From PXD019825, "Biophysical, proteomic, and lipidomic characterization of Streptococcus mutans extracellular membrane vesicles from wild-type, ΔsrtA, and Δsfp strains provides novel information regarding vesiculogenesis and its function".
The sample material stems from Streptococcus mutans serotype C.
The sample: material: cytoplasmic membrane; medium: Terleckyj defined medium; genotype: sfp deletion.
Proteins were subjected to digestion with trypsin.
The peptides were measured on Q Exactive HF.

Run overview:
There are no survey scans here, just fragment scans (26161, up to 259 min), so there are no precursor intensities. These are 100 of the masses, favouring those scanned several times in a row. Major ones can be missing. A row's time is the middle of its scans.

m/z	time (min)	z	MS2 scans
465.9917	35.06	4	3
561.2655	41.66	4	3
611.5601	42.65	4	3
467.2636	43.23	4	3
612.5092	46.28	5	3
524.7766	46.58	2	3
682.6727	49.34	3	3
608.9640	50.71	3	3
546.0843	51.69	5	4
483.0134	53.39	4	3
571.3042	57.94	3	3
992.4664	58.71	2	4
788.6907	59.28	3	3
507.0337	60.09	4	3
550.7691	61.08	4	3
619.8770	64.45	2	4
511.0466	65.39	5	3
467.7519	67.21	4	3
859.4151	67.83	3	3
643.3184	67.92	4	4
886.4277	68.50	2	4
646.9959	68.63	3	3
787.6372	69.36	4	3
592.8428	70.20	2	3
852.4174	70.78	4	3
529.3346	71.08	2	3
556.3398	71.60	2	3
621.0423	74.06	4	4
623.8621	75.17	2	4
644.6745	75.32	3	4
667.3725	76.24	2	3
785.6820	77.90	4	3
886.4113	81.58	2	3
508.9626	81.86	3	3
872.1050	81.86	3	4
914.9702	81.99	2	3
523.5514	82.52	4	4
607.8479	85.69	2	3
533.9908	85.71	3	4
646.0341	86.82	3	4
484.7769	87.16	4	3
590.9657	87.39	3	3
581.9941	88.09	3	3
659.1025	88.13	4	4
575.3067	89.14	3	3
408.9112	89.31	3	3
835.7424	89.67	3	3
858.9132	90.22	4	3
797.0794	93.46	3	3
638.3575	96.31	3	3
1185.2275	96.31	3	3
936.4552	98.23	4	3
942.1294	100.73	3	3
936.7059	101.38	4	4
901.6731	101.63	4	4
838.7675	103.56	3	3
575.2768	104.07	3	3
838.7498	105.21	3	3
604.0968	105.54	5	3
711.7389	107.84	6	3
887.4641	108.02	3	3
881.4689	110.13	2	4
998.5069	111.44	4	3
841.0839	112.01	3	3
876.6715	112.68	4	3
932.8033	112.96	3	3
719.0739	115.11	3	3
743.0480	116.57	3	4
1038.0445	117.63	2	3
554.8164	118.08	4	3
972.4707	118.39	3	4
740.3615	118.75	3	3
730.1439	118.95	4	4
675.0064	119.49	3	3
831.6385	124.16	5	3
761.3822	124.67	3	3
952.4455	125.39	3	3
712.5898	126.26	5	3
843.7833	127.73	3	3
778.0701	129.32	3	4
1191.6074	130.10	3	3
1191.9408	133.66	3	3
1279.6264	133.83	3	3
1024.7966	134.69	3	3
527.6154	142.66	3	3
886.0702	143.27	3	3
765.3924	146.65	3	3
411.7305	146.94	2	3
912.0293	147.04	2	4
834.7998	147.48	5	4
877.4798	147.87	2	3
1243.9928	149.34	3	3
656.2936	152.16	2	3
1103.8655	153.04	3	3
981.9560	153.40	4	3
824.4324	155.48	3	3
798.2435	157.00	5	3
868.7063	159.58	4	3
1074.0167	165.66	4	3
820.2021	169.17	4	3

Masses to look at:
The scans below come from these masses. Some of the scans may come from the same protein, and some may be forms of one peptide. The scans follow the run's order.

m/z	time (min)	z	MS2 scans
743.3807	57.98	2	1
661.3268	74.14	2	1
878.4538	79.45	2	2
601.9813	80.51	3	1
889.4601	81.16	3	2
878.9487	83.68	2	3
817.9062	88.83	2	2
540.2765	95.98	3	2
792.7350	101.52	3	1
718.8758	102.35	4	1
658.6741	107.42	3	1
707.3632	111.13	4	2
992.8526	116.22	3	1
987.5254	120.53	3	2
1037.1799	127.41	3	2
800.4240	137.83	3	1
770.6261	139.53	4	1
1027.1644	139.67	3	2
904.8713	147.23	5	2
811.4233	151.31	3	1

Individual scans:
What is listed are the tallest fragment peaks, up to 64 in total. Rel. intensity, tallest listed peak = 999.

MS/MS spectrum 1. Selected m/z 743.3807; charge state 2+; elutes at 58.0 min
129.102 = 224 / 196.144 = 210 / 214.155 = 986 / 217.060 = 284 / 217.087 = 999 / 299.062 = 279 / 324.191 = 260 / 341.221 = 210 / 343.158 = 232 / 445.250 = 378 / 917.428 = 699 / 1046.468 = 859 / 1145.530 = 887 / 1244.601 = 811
Candidate sequences:
1. QIVVEDELDNGVR: 90%
Fragment matches:
ion	m/z
a2	214.16
y10	1145.53
y9	1046.47
y11	1244.60
y8	917.43
y4	445.25
b3-NH3	324.19
internal LDN	343.16
b3	341.22

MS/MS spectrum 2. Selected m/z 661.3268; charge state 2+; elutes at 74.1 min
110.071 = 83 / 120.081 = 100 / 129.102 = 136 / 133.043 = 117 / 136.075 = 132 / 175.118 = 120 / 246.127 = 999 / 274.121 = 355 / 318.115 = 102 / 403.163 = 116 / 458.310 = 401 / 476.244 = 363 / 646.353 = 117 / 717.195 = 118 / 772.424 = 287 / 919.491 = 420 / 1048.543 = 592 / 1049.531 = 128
Candidate sequences:
1. C[+57.0215]IEFAQDIGIR: 90%
Fragment matches:
ion	m/z
a2	246.13
y9	1048.54
y8	919.49
y4	458.31
b2	274.12
y7	772.42
y1	175.12
a1	133.04
b3	403.16
imm(F)	120.08

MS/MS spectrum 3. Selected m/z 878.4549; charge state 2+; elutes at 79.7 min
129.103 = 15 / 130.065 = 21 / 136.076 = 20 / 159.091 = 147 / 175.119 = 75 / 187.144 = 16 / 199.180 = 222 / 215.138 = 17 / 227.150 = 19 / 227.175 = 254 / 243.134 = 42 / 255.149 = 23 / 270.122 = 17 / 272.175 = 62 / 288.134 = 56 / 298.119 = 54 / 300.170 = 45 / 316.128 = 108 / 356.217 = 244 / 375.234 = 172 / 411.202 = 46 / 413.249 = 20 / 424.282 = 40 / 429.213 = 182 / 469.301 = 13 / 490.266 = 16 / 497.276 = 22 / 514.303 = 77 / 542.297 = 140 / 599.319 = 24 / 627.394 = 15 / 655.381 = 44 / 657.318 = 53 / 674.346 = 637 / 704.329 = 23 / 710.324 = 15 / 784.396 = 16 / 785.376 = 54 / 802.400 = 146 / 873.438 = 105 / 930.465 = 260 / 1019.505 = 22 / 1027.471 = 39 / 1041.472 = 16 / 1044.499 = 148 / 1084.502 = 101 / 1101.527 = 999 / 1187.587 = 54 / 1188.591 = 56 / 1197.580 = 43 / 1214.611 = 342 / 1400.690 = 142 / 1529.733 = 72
Candidate sequences:
1. ILEWLGNGAQPSDTVR: 99%
Fragment matches:
ion	m/z
y11	1101.53
y6	674.35
y12	1214.61
y9	930.47
b2	227.18
b3	356.22
a2	199.18
internal LEW	429.21
y3	375.23
y10	1044.50
imm(W)	159.09
y7	802.40
y13	1400.69
b4	542.30
internal EW	316.13
y8	873.44
y11-NH3	1084.50
a4	514.30
y1	175.12
y14	1529.73
internal WL-CO	272.18
internal EW-CO	288.13
y7-NH3	785.38
internal EW-H2O	298.12
y6-NH3	657.32
internal LEW-H2O	411.20
internal WL	300.17
b5	655.38
y12-NH3	1197.58
internal LE	243.13
y10-NH3	1027.47
internal LE-CO	215.14
y4	490.27
y7-H2O	784.40

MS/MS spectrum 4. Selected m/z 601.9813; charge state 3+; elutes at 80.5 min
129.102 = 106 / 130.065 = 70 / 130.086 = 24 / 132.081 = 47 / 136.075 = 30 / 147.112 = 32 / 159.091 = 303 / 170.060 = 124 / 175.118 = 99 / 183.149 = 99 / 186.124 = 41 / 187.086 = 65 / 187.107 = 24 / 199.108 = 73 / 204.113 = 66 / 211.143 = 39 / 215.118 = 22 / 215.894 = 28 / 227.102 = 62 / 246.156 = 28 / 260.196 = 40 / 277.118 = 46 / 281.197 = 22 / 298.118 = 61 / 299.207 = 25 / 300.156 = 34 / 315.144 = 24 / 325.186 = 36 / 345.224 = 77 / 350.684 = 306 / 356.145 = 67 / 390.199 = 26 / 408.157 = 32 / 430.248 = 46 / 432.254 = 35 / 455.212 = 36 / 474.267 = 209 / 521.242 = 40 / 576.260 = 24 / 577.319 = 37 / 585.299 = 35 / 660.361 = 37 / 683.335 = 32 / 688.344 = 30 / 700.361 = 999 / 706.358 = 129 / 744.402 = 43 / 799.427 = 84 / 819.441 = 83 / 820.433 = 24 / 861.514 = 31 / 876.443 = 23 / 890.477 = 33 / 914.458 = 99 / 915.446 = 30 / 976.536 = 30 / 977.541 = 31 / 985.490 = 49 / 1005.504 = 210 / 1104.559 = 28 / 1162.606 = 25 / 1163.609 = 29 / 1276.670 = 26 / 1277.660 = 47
Candidate sequences:
1. GKIMFEIADVPEEVAR: 99%
Fragment matches:
ion	m/z
y6	700.36
y6²⁺	350.68
b9	1005.50
y4	474.27
b6	706.36
y8	914.46
y1	175.12
y7	799.43
b7	819.44
y3	345.22
internal PE-CO	199.11
internal PEE	356.15
internal PE	227.10
y9	985.49
b4	430.25
internal FE	277.12
b2	186.12
internal IMFE	521.24
b5	577.32
internal VPEE	455.21
y5-H2O	585.30
internal IAD	300.16
b8	890.48
internal MFE	408.16
y6-NH3	683.34
b6-H2O	688.34
y2	246.16
internal FEI	390.20
b3	299.21
b3-H2O	281.20

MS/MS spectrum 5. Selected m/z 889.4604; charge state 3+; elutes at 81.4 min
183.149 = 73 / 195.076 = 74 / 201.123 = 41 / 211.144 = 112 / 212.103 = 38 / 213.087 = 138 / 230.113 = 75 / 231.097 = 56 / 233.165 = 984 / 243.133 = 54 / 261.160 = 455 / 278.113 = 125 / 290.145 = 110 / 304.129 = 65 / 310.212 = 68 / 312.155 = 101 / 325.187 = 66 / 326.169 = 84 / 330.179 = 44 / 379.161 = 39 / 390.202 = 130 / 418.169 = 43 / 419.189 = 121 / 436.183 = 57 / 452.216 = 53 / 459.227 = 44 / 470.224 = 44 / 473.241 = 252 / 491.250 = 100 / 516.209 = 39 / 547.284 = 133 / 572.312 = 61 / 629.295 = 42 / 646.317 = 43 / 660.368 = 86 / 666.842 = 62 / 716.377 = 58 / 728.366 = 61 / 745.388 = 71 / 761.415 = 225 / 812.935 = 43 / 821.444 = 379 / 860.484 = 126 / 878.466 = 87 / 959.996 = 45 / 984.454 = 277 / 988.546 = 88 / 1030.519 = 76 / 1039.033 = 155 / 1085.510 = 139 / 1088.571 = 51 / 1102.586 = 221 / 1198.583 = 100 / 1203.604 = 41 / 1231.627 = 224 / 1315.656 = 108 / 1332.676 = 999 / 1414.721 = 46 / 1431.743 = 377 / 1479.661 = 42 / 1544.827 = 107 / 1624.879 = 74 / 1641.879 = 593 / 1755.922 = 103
Candidate sequences:
1. FIETVGTYNPLVTENQVTLKEDR: 99%
Fragment matches:
ion	m/z
y11	1332.68
a2	233.17
y14	1641.88
b2	261.16
y14²⁺	821.44
y12	1431.74
b4-H2O	473.24
y6	761.42
y10	1231.63
y9	1102.59
y18²⁺	1039.03
internal ET-H2O	213.09
y4	547.28
b3	390.20
y7	860.48
internal YN	278.11
y3	419.19
internal PL	211.14
y2	290.15
y11-NH3	1315.66
y13	1544.83
y15	1755.92
b4	491.25
y8	988.55
y15²⁺	878.47
y5	660.37
y18-NH3²⁺	1030.52
internal PL-CO	183.15
internal PLV	310.21
internal NPL	325.19
y11²⁺	666.84
b5-H2O	572.31
y12²⁺	716.38
internal GTYN	436.18
internal ET	231.10
internal IE	243.13
y19²⁺	1088.57
y12-NH3	1414.72
y16²⁺	960.00
y14-NH3²⁺	812.94
y21²⁺	1203.60
internal TV	201.12
internal TYN	379.16
internal NP	212.10

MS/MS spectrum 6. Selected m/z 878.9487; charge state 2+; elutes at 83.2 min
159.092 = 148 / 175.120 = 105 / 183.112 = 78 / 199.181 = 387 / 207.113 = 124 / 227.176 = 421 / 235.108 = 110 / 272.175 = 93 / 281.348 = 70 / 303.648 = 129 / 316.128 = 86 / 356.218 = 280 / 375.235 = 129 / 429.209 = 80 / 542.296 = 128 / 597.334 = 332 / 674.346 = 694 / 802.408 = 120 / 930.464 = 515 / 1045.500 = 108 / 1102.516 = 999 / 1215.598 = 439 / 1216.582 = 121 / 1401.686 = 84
Relative to scan 3, this peptide measures about 0.99 Da heavier. Recurring here: that scan's b2, b3, b4, y1, y3, y6, y7 and y9. Shifted by that mass: that scan's y10 to 1045.50, y11 to 1102.52, y12 to 1215.60, y13 to 1401.69.
Candidate sequences:
1. ILEWLGN[+0.9840]GAQPSDTVR: 99%
Fragment matches:
ion	m/z
y11	1102.52
y6	674.35
y9	930.46
y12	1215.60
b2	227.18
a2	199.18
b3	356.22
imm(W)	159.09
y3	375.24
b4	542.30
y7	802.41
y10	1045.50
y1	175.12
internal EW	316.13
y13	1401.69

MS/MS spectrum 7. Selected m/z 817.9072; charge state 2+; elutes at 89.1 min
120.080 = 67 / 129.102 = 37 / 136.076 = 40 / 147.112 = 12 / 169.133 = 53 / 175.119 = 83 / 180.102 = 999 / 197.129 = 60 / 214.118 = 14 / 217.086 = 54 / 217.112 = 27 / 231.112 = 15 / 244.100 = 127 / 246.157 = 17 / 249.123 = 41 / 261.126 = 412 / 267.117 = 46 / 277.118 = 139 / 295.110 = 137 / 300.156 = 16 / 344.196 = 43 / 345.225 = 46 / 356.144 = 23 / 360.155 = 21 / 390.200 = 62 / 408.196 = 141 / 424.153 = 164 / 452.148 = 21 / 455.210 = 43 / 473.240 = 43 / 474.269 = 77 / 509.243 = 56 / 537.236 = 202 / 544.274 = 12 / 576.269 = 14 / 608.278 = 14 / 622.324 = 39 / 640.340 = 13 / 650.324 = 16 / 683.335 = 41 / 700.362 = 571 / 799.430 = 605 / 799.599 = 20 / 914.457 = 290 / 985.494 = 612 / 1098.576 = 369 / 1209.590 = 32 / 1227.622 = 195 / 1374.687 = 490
Against scan 4, the neutral mass is about 169.12 Da lighter. Shared peaks include scan 4's y1, y2, y3, y4, y6, y7, y8 and y9. Moved by the same mass: scan 4's b4 to 261.13 (b2 here), b5 to 408.20 (b3 here), b6 to 537.24 (b4 here), b7 to 650.32 (b5 here).
Candidate sequences:
1. IM[+15.9949]FEIADVPEEVAR: 99%
Fragment matches:
ion	m/z
y9	985.49
y7	799.43
y6	700.36
y12	1374.69
b2	261.13
y10	1098.58
y8	914.46
b4	537.24
y11	1227.62
internal M[+15.9949]FE	424.15
b3	408.20
internal FE	277.12
internal M[+15.9949]F	295.11
y1	175.12
y4	474.27
imm(F)	120.08
internal FEI	390.20
b2-CH4SO	197.13
a4	509.24
internal M[+15.9949]F-CO	267.12
y3	345.23
b3-CH4SO	344.20
internal VPEE	455.21
b4-CH4SO	473.24
internal FE-CO	249.12
y6-NH3	683.34
a5	622.32
internal PEE	356.14
y2	246.16
b5	650.32
internal IAD	300.16

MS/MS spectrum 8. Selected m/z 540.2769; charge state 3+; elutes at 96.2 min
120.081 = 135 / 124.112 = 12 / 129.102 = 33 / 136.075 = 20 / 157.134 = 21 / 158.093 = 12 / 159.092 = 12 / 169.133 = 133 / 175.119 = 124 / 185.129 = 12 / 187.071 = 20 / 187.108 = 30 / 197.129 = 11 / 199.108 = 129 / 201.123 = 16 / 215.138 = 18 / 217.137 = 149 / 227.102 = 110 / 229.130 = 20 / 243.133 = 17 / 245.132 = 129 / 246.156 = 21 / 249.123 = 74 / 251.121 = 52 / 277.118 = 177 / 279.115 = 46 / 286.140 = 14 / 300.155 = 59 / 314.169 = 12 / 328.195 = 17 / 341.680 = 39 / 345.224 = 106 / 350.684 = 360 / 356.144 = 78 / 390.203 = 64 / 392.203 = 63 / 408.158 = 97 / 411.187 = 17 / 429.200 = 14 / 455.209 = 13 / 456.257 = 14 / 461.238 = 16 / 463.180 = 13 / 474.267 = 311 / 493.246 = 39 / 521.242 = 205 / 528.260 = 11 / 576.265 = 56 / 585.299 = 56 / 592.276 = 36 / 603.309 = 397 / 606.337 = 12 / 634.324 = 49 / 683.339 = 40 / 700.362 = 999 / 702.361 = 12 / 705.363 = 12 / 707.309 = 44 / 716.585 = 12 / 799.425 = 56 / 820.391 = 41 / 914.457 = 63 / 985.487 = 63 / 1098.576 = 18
Against scan 7, this peptide measures about 15.99 Da lighter. Recurring here: that scan's y2, y3, y4, y6, y7, y8, y9 and y10. Shifted by that mass: scan 7's b2 to 245.13, b3 to 392.20, b4 to 521.24, b5 to 634.32.
Candidate sequences:
1. IMFEIADVPEEVAR: 99%
Fragment matches:
ion	m/z
y6	700.36
y5	603.31
y6²⁺	350.68
y4	474.27
b4	521.24
internal FE	277.12
a2	217.14
imm(F)	120.08
internal VP-CO	169.13
b2	245.13
internal PE-CO	199.11
y1	175.12
internal PE	227.10
y3	345.22
internal MFE	408.16
internal PEE	356.14
internal FE-CO	249.12
internal FEI	390.20
y9	985.49
b3	392.20
y8	914.46
internal IAD	300.16
y5-H2O	585.30
y7	799.43
internal MF-CO	251.12
b5	634.32
internal MF	279.12
b7	820.39
y6-NH3	683.34
y9²⁺	493.25
y6-H2O²⁺	341.68
y2	246.16
internal IA-CO	157.13
internal AD	187.07
y2-NH3	229.13
y10	1098.58
internal EI-CO	215.14
y3-NH3	328.20
internal EI	243.13
internal FEIA	461.24
y4-H2O	456.26
internal EIAD	429.20
internal ADV	286.14
internal IA	185.13
y1-NH3	158.09
b6	705.36
internal EIA	314.17
internal VP	197.13

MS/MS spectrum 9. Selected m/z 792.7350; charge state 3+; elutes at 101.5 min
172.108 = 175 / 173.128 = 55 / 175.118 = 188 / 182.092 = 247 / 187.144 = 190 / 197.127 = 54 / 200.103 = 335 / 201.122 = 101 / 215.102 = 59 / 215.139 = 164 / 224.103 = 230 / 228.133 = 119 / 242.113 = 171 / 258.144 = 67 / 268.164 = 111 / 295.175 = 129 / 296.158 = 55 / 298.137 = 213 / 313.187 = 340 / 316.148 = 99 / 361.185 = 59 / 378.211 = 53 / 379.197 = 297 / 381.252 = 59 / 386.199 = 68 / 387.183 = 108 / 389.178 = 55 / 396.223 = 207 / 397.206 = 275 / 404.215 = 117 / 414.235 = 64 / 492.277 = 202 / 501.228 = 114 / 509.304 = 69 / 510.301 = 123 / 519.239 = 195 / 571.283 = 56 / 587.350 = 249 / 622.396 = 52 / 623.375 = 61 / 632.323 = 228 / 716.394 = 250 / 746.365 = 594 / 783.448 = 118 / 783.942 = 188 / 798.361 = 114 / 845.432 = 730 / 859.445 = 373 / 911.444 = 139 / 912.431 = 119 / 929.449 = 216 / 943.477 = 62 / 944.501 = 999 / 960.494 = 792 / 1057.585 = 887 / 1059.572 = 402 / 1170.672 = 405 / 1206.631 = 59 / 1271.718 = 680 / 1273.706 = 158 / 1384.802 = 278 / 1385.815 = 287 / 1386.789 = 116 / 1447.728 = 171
Candidate sequences:
1. VDTVNASELPGSFVTINLDQEK: 99%
Fragment matches:
ion	m/z
y8	960.49
y15²⁺	845.43
y6	746.37
y9	1059.57
y7	859.45
b4-H2O	397.21
internal PGS-H2O	224.10
y5	632.32
b9	929.45
b3-H2O	298.14
y4	519.24
internal PGS	242.11
y13	1447.73
b9-H2O	911.44
b9-NH3	912.43
y3	404.22
b8-H2O	798.36
y4-H2O	501.23
internal LPG	268.16
y3-NH3	387.18
b3	316.15
y3-H2O	386.20
y2-H2O	258.14
y8-NH3	943.48
y10	1206.63
b2	215.10
internal PGSF	389.18

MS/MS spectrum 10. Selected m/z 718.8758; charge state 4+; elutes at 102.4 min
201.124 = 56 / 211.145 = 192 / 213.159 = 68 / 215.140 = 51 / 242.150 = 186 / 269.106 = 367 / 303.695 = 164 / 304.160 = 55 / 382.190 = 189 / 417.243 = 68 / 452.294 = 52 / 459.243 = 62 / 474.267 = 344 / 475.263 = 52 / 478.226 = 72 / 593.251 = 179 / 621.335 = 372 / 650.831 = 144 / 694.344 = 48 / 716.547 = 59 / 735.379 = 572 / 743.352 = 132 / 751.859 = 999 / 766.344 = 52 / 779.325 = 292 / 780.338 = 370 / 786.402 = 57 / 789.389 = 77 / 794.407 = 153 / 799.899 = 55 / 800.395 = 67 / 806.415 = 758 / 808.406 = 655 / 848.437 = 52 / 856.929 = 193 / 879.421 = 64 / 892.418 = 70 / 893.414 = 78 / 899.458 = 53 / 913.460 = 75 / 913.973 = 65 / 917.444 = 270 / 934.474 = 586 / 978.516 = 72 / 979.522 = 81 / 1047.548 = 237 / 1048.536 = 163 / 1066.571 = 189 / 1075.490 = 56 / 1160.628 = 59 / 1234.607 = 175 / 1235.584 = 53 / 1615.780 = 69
Candidate sequences:
1. MHINQLLQHANSDLPLLQANFGLER: 99%
Fragment matches:
ion	m/z
b13²⁺	751.86
y7	806.42
b14²⁺	808.41
y8	934.47
y6	735.38
y5	621.34
b2	269.11
y4	474.27
y8-NH3	917.44
y9	1047.55
b15²⁺	856.93
internal LP	211.15
b3	382.19
internal QL	242.15
b11²⁺	650.83
b13-NH3²⁺	743.35
b8 13C	979.52
y7-NH3	789.39
b16²⁺	913.46
b4-H2O	478.23
b8	978.52
b14	1615.78
y3	417.24
b14-NH3²⁺ 13C	800.40
y10	1160.63
b14-NH3²⁺	799.90
y2	304.16
b12²⁺	694.34

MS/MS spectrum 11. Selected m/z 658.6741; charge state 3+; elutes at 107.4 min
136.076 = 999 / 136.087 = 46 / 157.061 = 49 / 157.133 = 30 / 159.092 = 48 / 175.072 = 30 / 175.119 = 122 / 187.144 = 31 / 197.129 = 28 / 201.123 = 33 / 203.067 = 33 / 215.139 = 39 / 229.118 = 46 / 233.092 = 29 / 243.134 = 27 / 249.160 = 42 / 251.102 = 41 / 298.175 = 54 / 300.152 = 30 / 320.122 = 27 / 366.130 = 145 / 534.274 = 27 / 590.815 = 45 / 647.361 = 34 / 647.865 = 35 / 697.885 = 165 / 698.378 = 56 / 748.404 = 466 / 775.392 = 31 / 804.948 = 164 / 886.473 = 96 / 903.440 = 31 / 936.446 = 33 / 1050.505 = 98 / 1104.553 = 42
Candidate sequences:
1. SDYLTTLLFQANRFER: 99%
Fragment matches:
ion	m/z
imm(Y)	136.08
y12²⁺	748.40
y11²⁺	697.89
y13²⁺	804.95
b3	366.13
y1	175.12
y8-NH3	1050.51
y14²⁺	886.47
y9²⁺	590.82
internal LT	215.14
y10²⁺ 13C	647.87
y10²⁺	647.36
b2	203.07
y6-NH3	775.39
internal LT-CO	187.14
y7-NH3	903.44
a2	175.07
internal LT-H2O	197.13
y8²⁺	534.27

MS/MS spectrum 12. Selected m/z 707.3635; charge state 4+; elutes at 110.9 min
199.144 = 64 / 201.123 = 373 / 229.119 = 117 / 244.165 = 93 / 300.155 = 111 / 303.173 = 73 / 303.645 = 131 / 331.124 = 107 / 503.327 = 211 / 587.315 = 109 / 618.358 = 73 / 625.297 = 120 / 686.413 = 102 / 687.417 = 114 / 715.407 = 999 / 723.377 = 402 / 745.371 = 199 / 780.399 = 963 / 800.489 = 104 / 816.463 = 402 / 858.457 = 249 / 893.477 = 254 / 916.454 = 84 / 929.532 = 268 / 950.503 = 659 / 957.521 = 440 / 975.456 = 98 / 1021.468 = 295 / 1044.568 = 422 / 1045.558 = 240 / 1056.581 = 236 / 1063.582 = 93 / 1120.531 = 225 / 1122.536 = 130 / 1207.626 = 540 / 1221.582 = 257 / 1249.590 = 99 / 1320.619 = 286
Candidate sequences:
1. SIENYRPDFVVEAVYDLTPDSLRK: 90%
Fragment matches:
ion	m/z
y6	715.41
y10	1207.63
y9	1044.57
y7	816.46
b2	201.12
y8	929.53
b10	1221.58
y4	503.33
b6-H2O	745.37
b9	1122.54
internal VE	229.12
internal VEA	300.16
b8	975.46
y5	618.36
internal VV	199.14
Likely also present: IKSDSDVLVVIGIGGSYLGAR [z=3] - y7 723.38, y8 780.40, b8 858.46, y9 893.48, y10 950.50, b9 957.52, y11 1063.58

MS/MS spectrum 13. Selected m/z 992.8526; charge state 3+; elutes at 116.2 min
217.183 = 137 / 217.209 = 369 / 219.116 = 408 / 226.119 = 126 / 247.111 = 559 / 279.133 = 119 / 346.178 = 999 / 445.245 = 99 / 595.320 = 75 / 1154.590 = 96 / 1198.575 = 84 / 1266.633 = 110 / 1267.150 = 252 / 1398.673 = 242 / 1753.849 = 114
Candidate sequences:
1. M[+15.9949]VVVPQLGQAAINQISLEEMKEYLEK: 60%
Fragment matches:
ion	m/z
b3	346.18
b2	247.11
a2	219.12
y11	1398.67
internal PQ	226.12
y14	1753.85
y22²⁺	1266.63
b4	445.25
y9	1198.58
internal PQLGQA	595.32

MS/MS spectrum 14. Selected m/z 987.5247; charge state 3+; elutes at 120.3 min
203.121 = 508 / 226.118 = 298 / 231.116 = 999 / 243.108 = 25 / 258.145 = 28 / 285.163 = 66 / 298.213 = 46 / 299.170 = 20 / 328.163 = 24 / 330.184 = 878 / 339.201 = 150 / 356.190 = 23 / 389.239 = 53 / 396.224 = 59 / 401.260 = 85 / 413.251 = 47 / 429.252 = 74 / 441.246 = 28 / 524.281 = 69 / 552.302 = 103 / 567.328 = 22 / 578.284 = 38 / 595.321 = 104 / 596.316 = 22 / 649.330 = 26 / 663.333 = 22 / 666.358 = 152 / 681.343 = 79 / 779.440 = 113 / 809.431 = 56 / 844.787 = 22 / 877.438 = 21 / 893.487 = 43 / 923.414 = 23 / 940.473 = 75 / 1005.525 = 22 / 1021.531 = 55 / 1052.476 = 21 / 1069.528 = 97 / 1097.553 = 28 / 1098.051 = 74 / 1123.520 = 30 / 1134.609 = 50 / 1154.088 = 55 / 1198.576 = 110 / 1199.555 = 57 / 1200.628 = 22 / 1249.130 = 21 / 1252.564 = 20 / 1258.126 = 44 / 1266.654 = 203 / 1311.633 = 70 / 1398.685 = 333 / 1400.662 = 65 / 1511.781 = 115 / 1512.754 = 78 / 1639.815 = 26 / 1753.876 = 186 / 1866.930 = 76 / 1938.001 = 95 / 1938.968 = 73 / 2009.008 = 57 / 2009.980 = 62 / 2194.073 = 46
Candidate sequences:
1. MVVVPQLGQAAINQISLEEMKEYLEK: 99%
Fragment matches:
ion	m/z
b2	231.12
b3	330.18
a2	203.12
y11	1398.69
internal PQ	226.12
y22²⁺	1266.65
y14	1753.88
internal PQL	339.20
y12	1511.78
y9	1198.58
internal PQLGQA	595.32
y4	552.30
y8	1069.53
y16	1938.00
a4	401.26
y5	681.34
y15	1866.93
y7	940.47
b4	429.25
y10	1311.63
internal PQLGQ	524.28
y6-H2O²⁺	396.22
y17	2009.01
y6	809.43
y20²⁺	1154.09
y3	389.24
y19	2194.07
internal VVV	298.21
y22-NH3²⁺	1258.13
y2-H2O	258.15
y19²⁺	1097.55
y13	1639.82
internal NQ	243.11
internal GQAA	328.16
internal INQ	356.19
y5-H2O	663.33
y8-NH3	1052.48
y14²⁺	877.44
internal QLG	299.17

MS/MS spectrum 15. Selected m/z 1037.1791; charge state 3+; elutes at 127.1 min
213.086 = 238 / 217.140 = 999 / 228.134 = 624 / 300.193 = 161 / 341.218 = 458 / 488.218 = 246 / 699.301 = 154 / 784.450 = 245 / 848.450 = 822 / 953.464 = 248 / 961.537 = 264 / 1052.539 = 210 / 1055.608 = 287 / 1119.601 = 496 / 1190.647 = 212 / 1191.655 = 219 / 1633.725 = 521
Candidate sequences: no reliable match

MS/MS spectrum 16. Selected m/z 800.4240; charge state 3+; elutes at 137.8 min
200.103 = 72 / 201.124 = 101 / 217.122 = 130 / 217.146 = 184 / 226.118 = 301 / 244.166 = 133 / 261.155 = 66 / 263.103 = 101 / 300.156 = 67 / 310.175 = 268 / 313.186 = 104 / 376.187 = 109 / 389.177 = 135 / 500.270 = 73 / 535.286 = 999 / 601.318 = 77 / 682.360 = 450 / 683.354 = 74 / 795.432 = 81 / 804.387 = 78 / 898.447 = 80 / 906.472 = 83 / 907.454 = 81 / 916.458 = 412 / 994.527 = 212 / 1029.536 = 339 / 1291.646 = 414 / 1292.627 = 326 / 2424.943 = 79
Candidate sequences: unidentified

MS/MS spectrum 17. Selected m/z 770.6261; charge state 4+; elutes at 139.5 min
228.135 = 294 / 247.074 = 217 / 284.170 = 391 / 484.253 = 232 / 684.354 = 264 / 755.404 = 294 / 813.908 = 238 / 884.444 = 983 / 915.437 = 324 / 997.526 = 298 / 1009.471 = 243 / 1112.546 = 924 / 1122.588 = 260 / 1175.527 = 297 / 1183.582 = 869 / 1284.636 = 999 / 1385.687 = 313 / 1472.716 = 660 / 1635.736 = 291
Candidate sequences:
1. NLTDGSIVDMEVGIYSTTADIEASIAEHK: 90%
Fragment matches:
ion	m/z
y12	1284.64
y8	884.44
y10	1112.55
y11	1183.58
y14	1472.72
y2	284.17
b9	915.44
y13	1385.69
y9	997.53
b11	1175.53
y7	755.40
b2	228.14
y4	484.25
internal DM	247.07

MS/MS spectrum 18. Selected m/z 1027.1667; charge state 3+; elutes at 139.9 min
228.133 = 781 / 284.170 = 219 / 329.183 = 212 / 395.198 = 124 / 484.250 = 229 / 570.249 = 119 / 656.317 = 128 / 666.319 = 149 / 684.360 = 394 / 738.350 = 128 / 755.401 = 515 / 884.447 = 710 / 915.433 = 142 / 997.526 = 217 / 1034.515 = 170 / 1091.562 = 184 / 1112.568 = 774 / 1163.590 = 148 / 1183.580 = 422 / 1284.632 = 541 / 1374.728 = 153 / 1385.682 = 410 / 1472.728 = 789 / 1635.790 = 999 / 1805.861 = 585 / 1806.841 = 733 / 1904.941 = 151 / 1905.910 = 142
The same neutral mass as scan 17, at another charge and at about the same time. Shared peaks include that scan's y7, y8, y9, y10, y11, y12, y13 and y14.
Candidate sequences:
1. NLTDGSIVDMEVGIYSTTADIEASIAEHK: 99%
Fragment matches:
ion	m/z
y15	1635.79
y14	1472.73
b2	228.13
y10	1112.57
y8	884.45
y17	1805.86
y12	1284.63
y7	755.40
y11	1183.58
y13	1385.68
y6	684.36
y4	484.25
y2	284.17
y9	997.53
b3	329.18
y18	1904.94
b9	915.43
y3-H2O	395.20
b6-H2O	570.25

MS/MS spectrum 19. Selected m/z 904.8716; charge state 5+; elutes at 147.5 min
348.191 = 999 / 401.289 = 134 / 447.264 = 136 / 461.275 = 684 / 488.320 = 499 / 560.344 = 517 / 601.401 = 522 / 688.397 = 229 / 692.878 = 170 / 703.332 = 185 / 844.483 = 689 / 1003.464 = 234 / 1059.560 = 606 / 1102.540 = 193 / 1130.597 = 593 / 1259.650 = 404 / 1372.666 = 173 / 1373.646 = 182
Candidate sequences: not identified

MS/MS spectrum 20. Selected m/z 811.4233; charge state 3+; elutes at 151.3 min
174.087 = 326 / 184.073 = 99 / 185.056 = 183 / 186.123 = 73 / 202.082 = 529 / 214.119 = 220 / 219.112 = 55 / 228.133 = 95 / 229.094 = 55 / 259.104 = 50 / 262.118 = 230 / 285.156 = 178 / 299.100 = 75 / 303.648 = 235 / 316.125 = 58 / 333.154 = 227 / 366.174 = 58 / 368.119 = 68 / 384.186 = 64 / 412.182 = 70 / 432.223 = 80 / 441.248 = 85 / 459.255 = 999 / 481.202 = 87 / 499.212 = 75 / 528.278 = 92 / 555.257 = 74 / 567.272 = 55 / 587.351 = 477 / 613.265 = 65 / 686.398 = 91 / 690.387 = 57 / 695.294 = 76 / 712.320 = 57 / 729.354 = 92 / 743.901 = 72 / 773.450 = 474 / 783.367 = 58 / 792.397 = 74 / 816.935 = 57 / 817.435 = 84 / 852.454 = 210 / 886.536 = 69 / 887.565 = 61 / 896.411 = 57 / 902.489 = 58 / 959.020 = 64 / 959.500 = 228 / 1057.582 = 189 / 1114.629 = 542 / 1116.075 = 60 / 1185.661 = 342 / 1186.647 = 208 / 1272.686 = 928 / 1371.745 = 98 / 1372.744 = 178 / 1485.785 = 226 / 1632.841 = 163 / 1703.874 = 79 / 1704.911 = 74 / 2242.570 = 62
Candidate sequences: no reliable match

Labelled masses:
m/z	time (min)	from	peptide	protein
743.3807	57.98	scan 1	QIVVEDELDNGVR	aroB
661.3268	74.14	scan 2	C[+57.0215]IEFAQDIGIR	rmpE
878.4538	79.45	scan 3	ILEWLGNGAQPSDTVR	rpsP
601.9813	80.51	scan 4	GKIMFEIADVPEEVAR	rplP
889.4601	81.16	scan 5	FIETVGTYNPLVTENQVTLKEDR	rpsP
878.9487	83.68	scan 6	ILEWLGN[+0.9840]GAQPSDTVR	rpsP
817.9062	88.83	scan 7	IM[+15.9949]FEIADVPEEVAR	rplP
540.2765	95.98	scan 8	IMFEIADVPEEVAR	rplP
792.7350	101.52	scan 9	VDTVNASELPGSFVTINLDQEK	divIB
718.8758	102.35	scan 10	MHINQLLQHANSDLPLLQANFGLER	gshAB
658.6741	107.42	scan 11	SDYLTTLLFQANRFER	divIB
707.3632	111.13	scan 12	SIENYRPDFVVEAVYDLTPDSLRK	Hydrolase (Q8DSI3)
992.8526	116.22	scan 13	M[+15.9949]VVVPQLGQAAINQISLEEMKEYLEK (uncertain)	aroB, if the peptide is right
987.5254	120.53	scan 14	MVVVPQLGQAAINQISLEEMKEYLEK	aroB
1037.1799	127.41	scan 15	unknown	-
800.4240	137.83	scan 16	unknown	-
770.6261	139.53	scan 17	NLTDGSIVDMEVGIYSTTADIEASIAEHK	divIB
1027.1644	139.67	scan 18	NLTDGSIVDMEVGIYSTTADIEASIAEHK	divIB
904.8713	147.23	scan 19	unknown	-
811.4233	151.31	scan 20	unknown	-

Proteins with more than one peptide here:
- Scans 1 and 14: 2 peptides of 3-dehydroquinate synthase (aroB, Q8DUW2). These scans cover residues 227-239 and 330-355 of its 355 residues. Scan 13 may belong here too.
- Scans 3, 5 and 6: 2 peptides of Small ribosomal subunit protein bS16 (rpsP, Q8DUN9). These scans cover residues 33-71 of its 91 residues.
- Scans 4, 7 and 8: 2 peptides of Large ribosomal subunit protein uL16 (rplP, Q8DS20). These scans cover residues 100-115 of its 137 residues.
- Scans 9, 11, 17 and 18: 3 peptides of Cell division protein DivIB (divIB, A0AAX1K0R0). These scans cover residues 153-168, 219-240 and 305-333 of its 374 residues.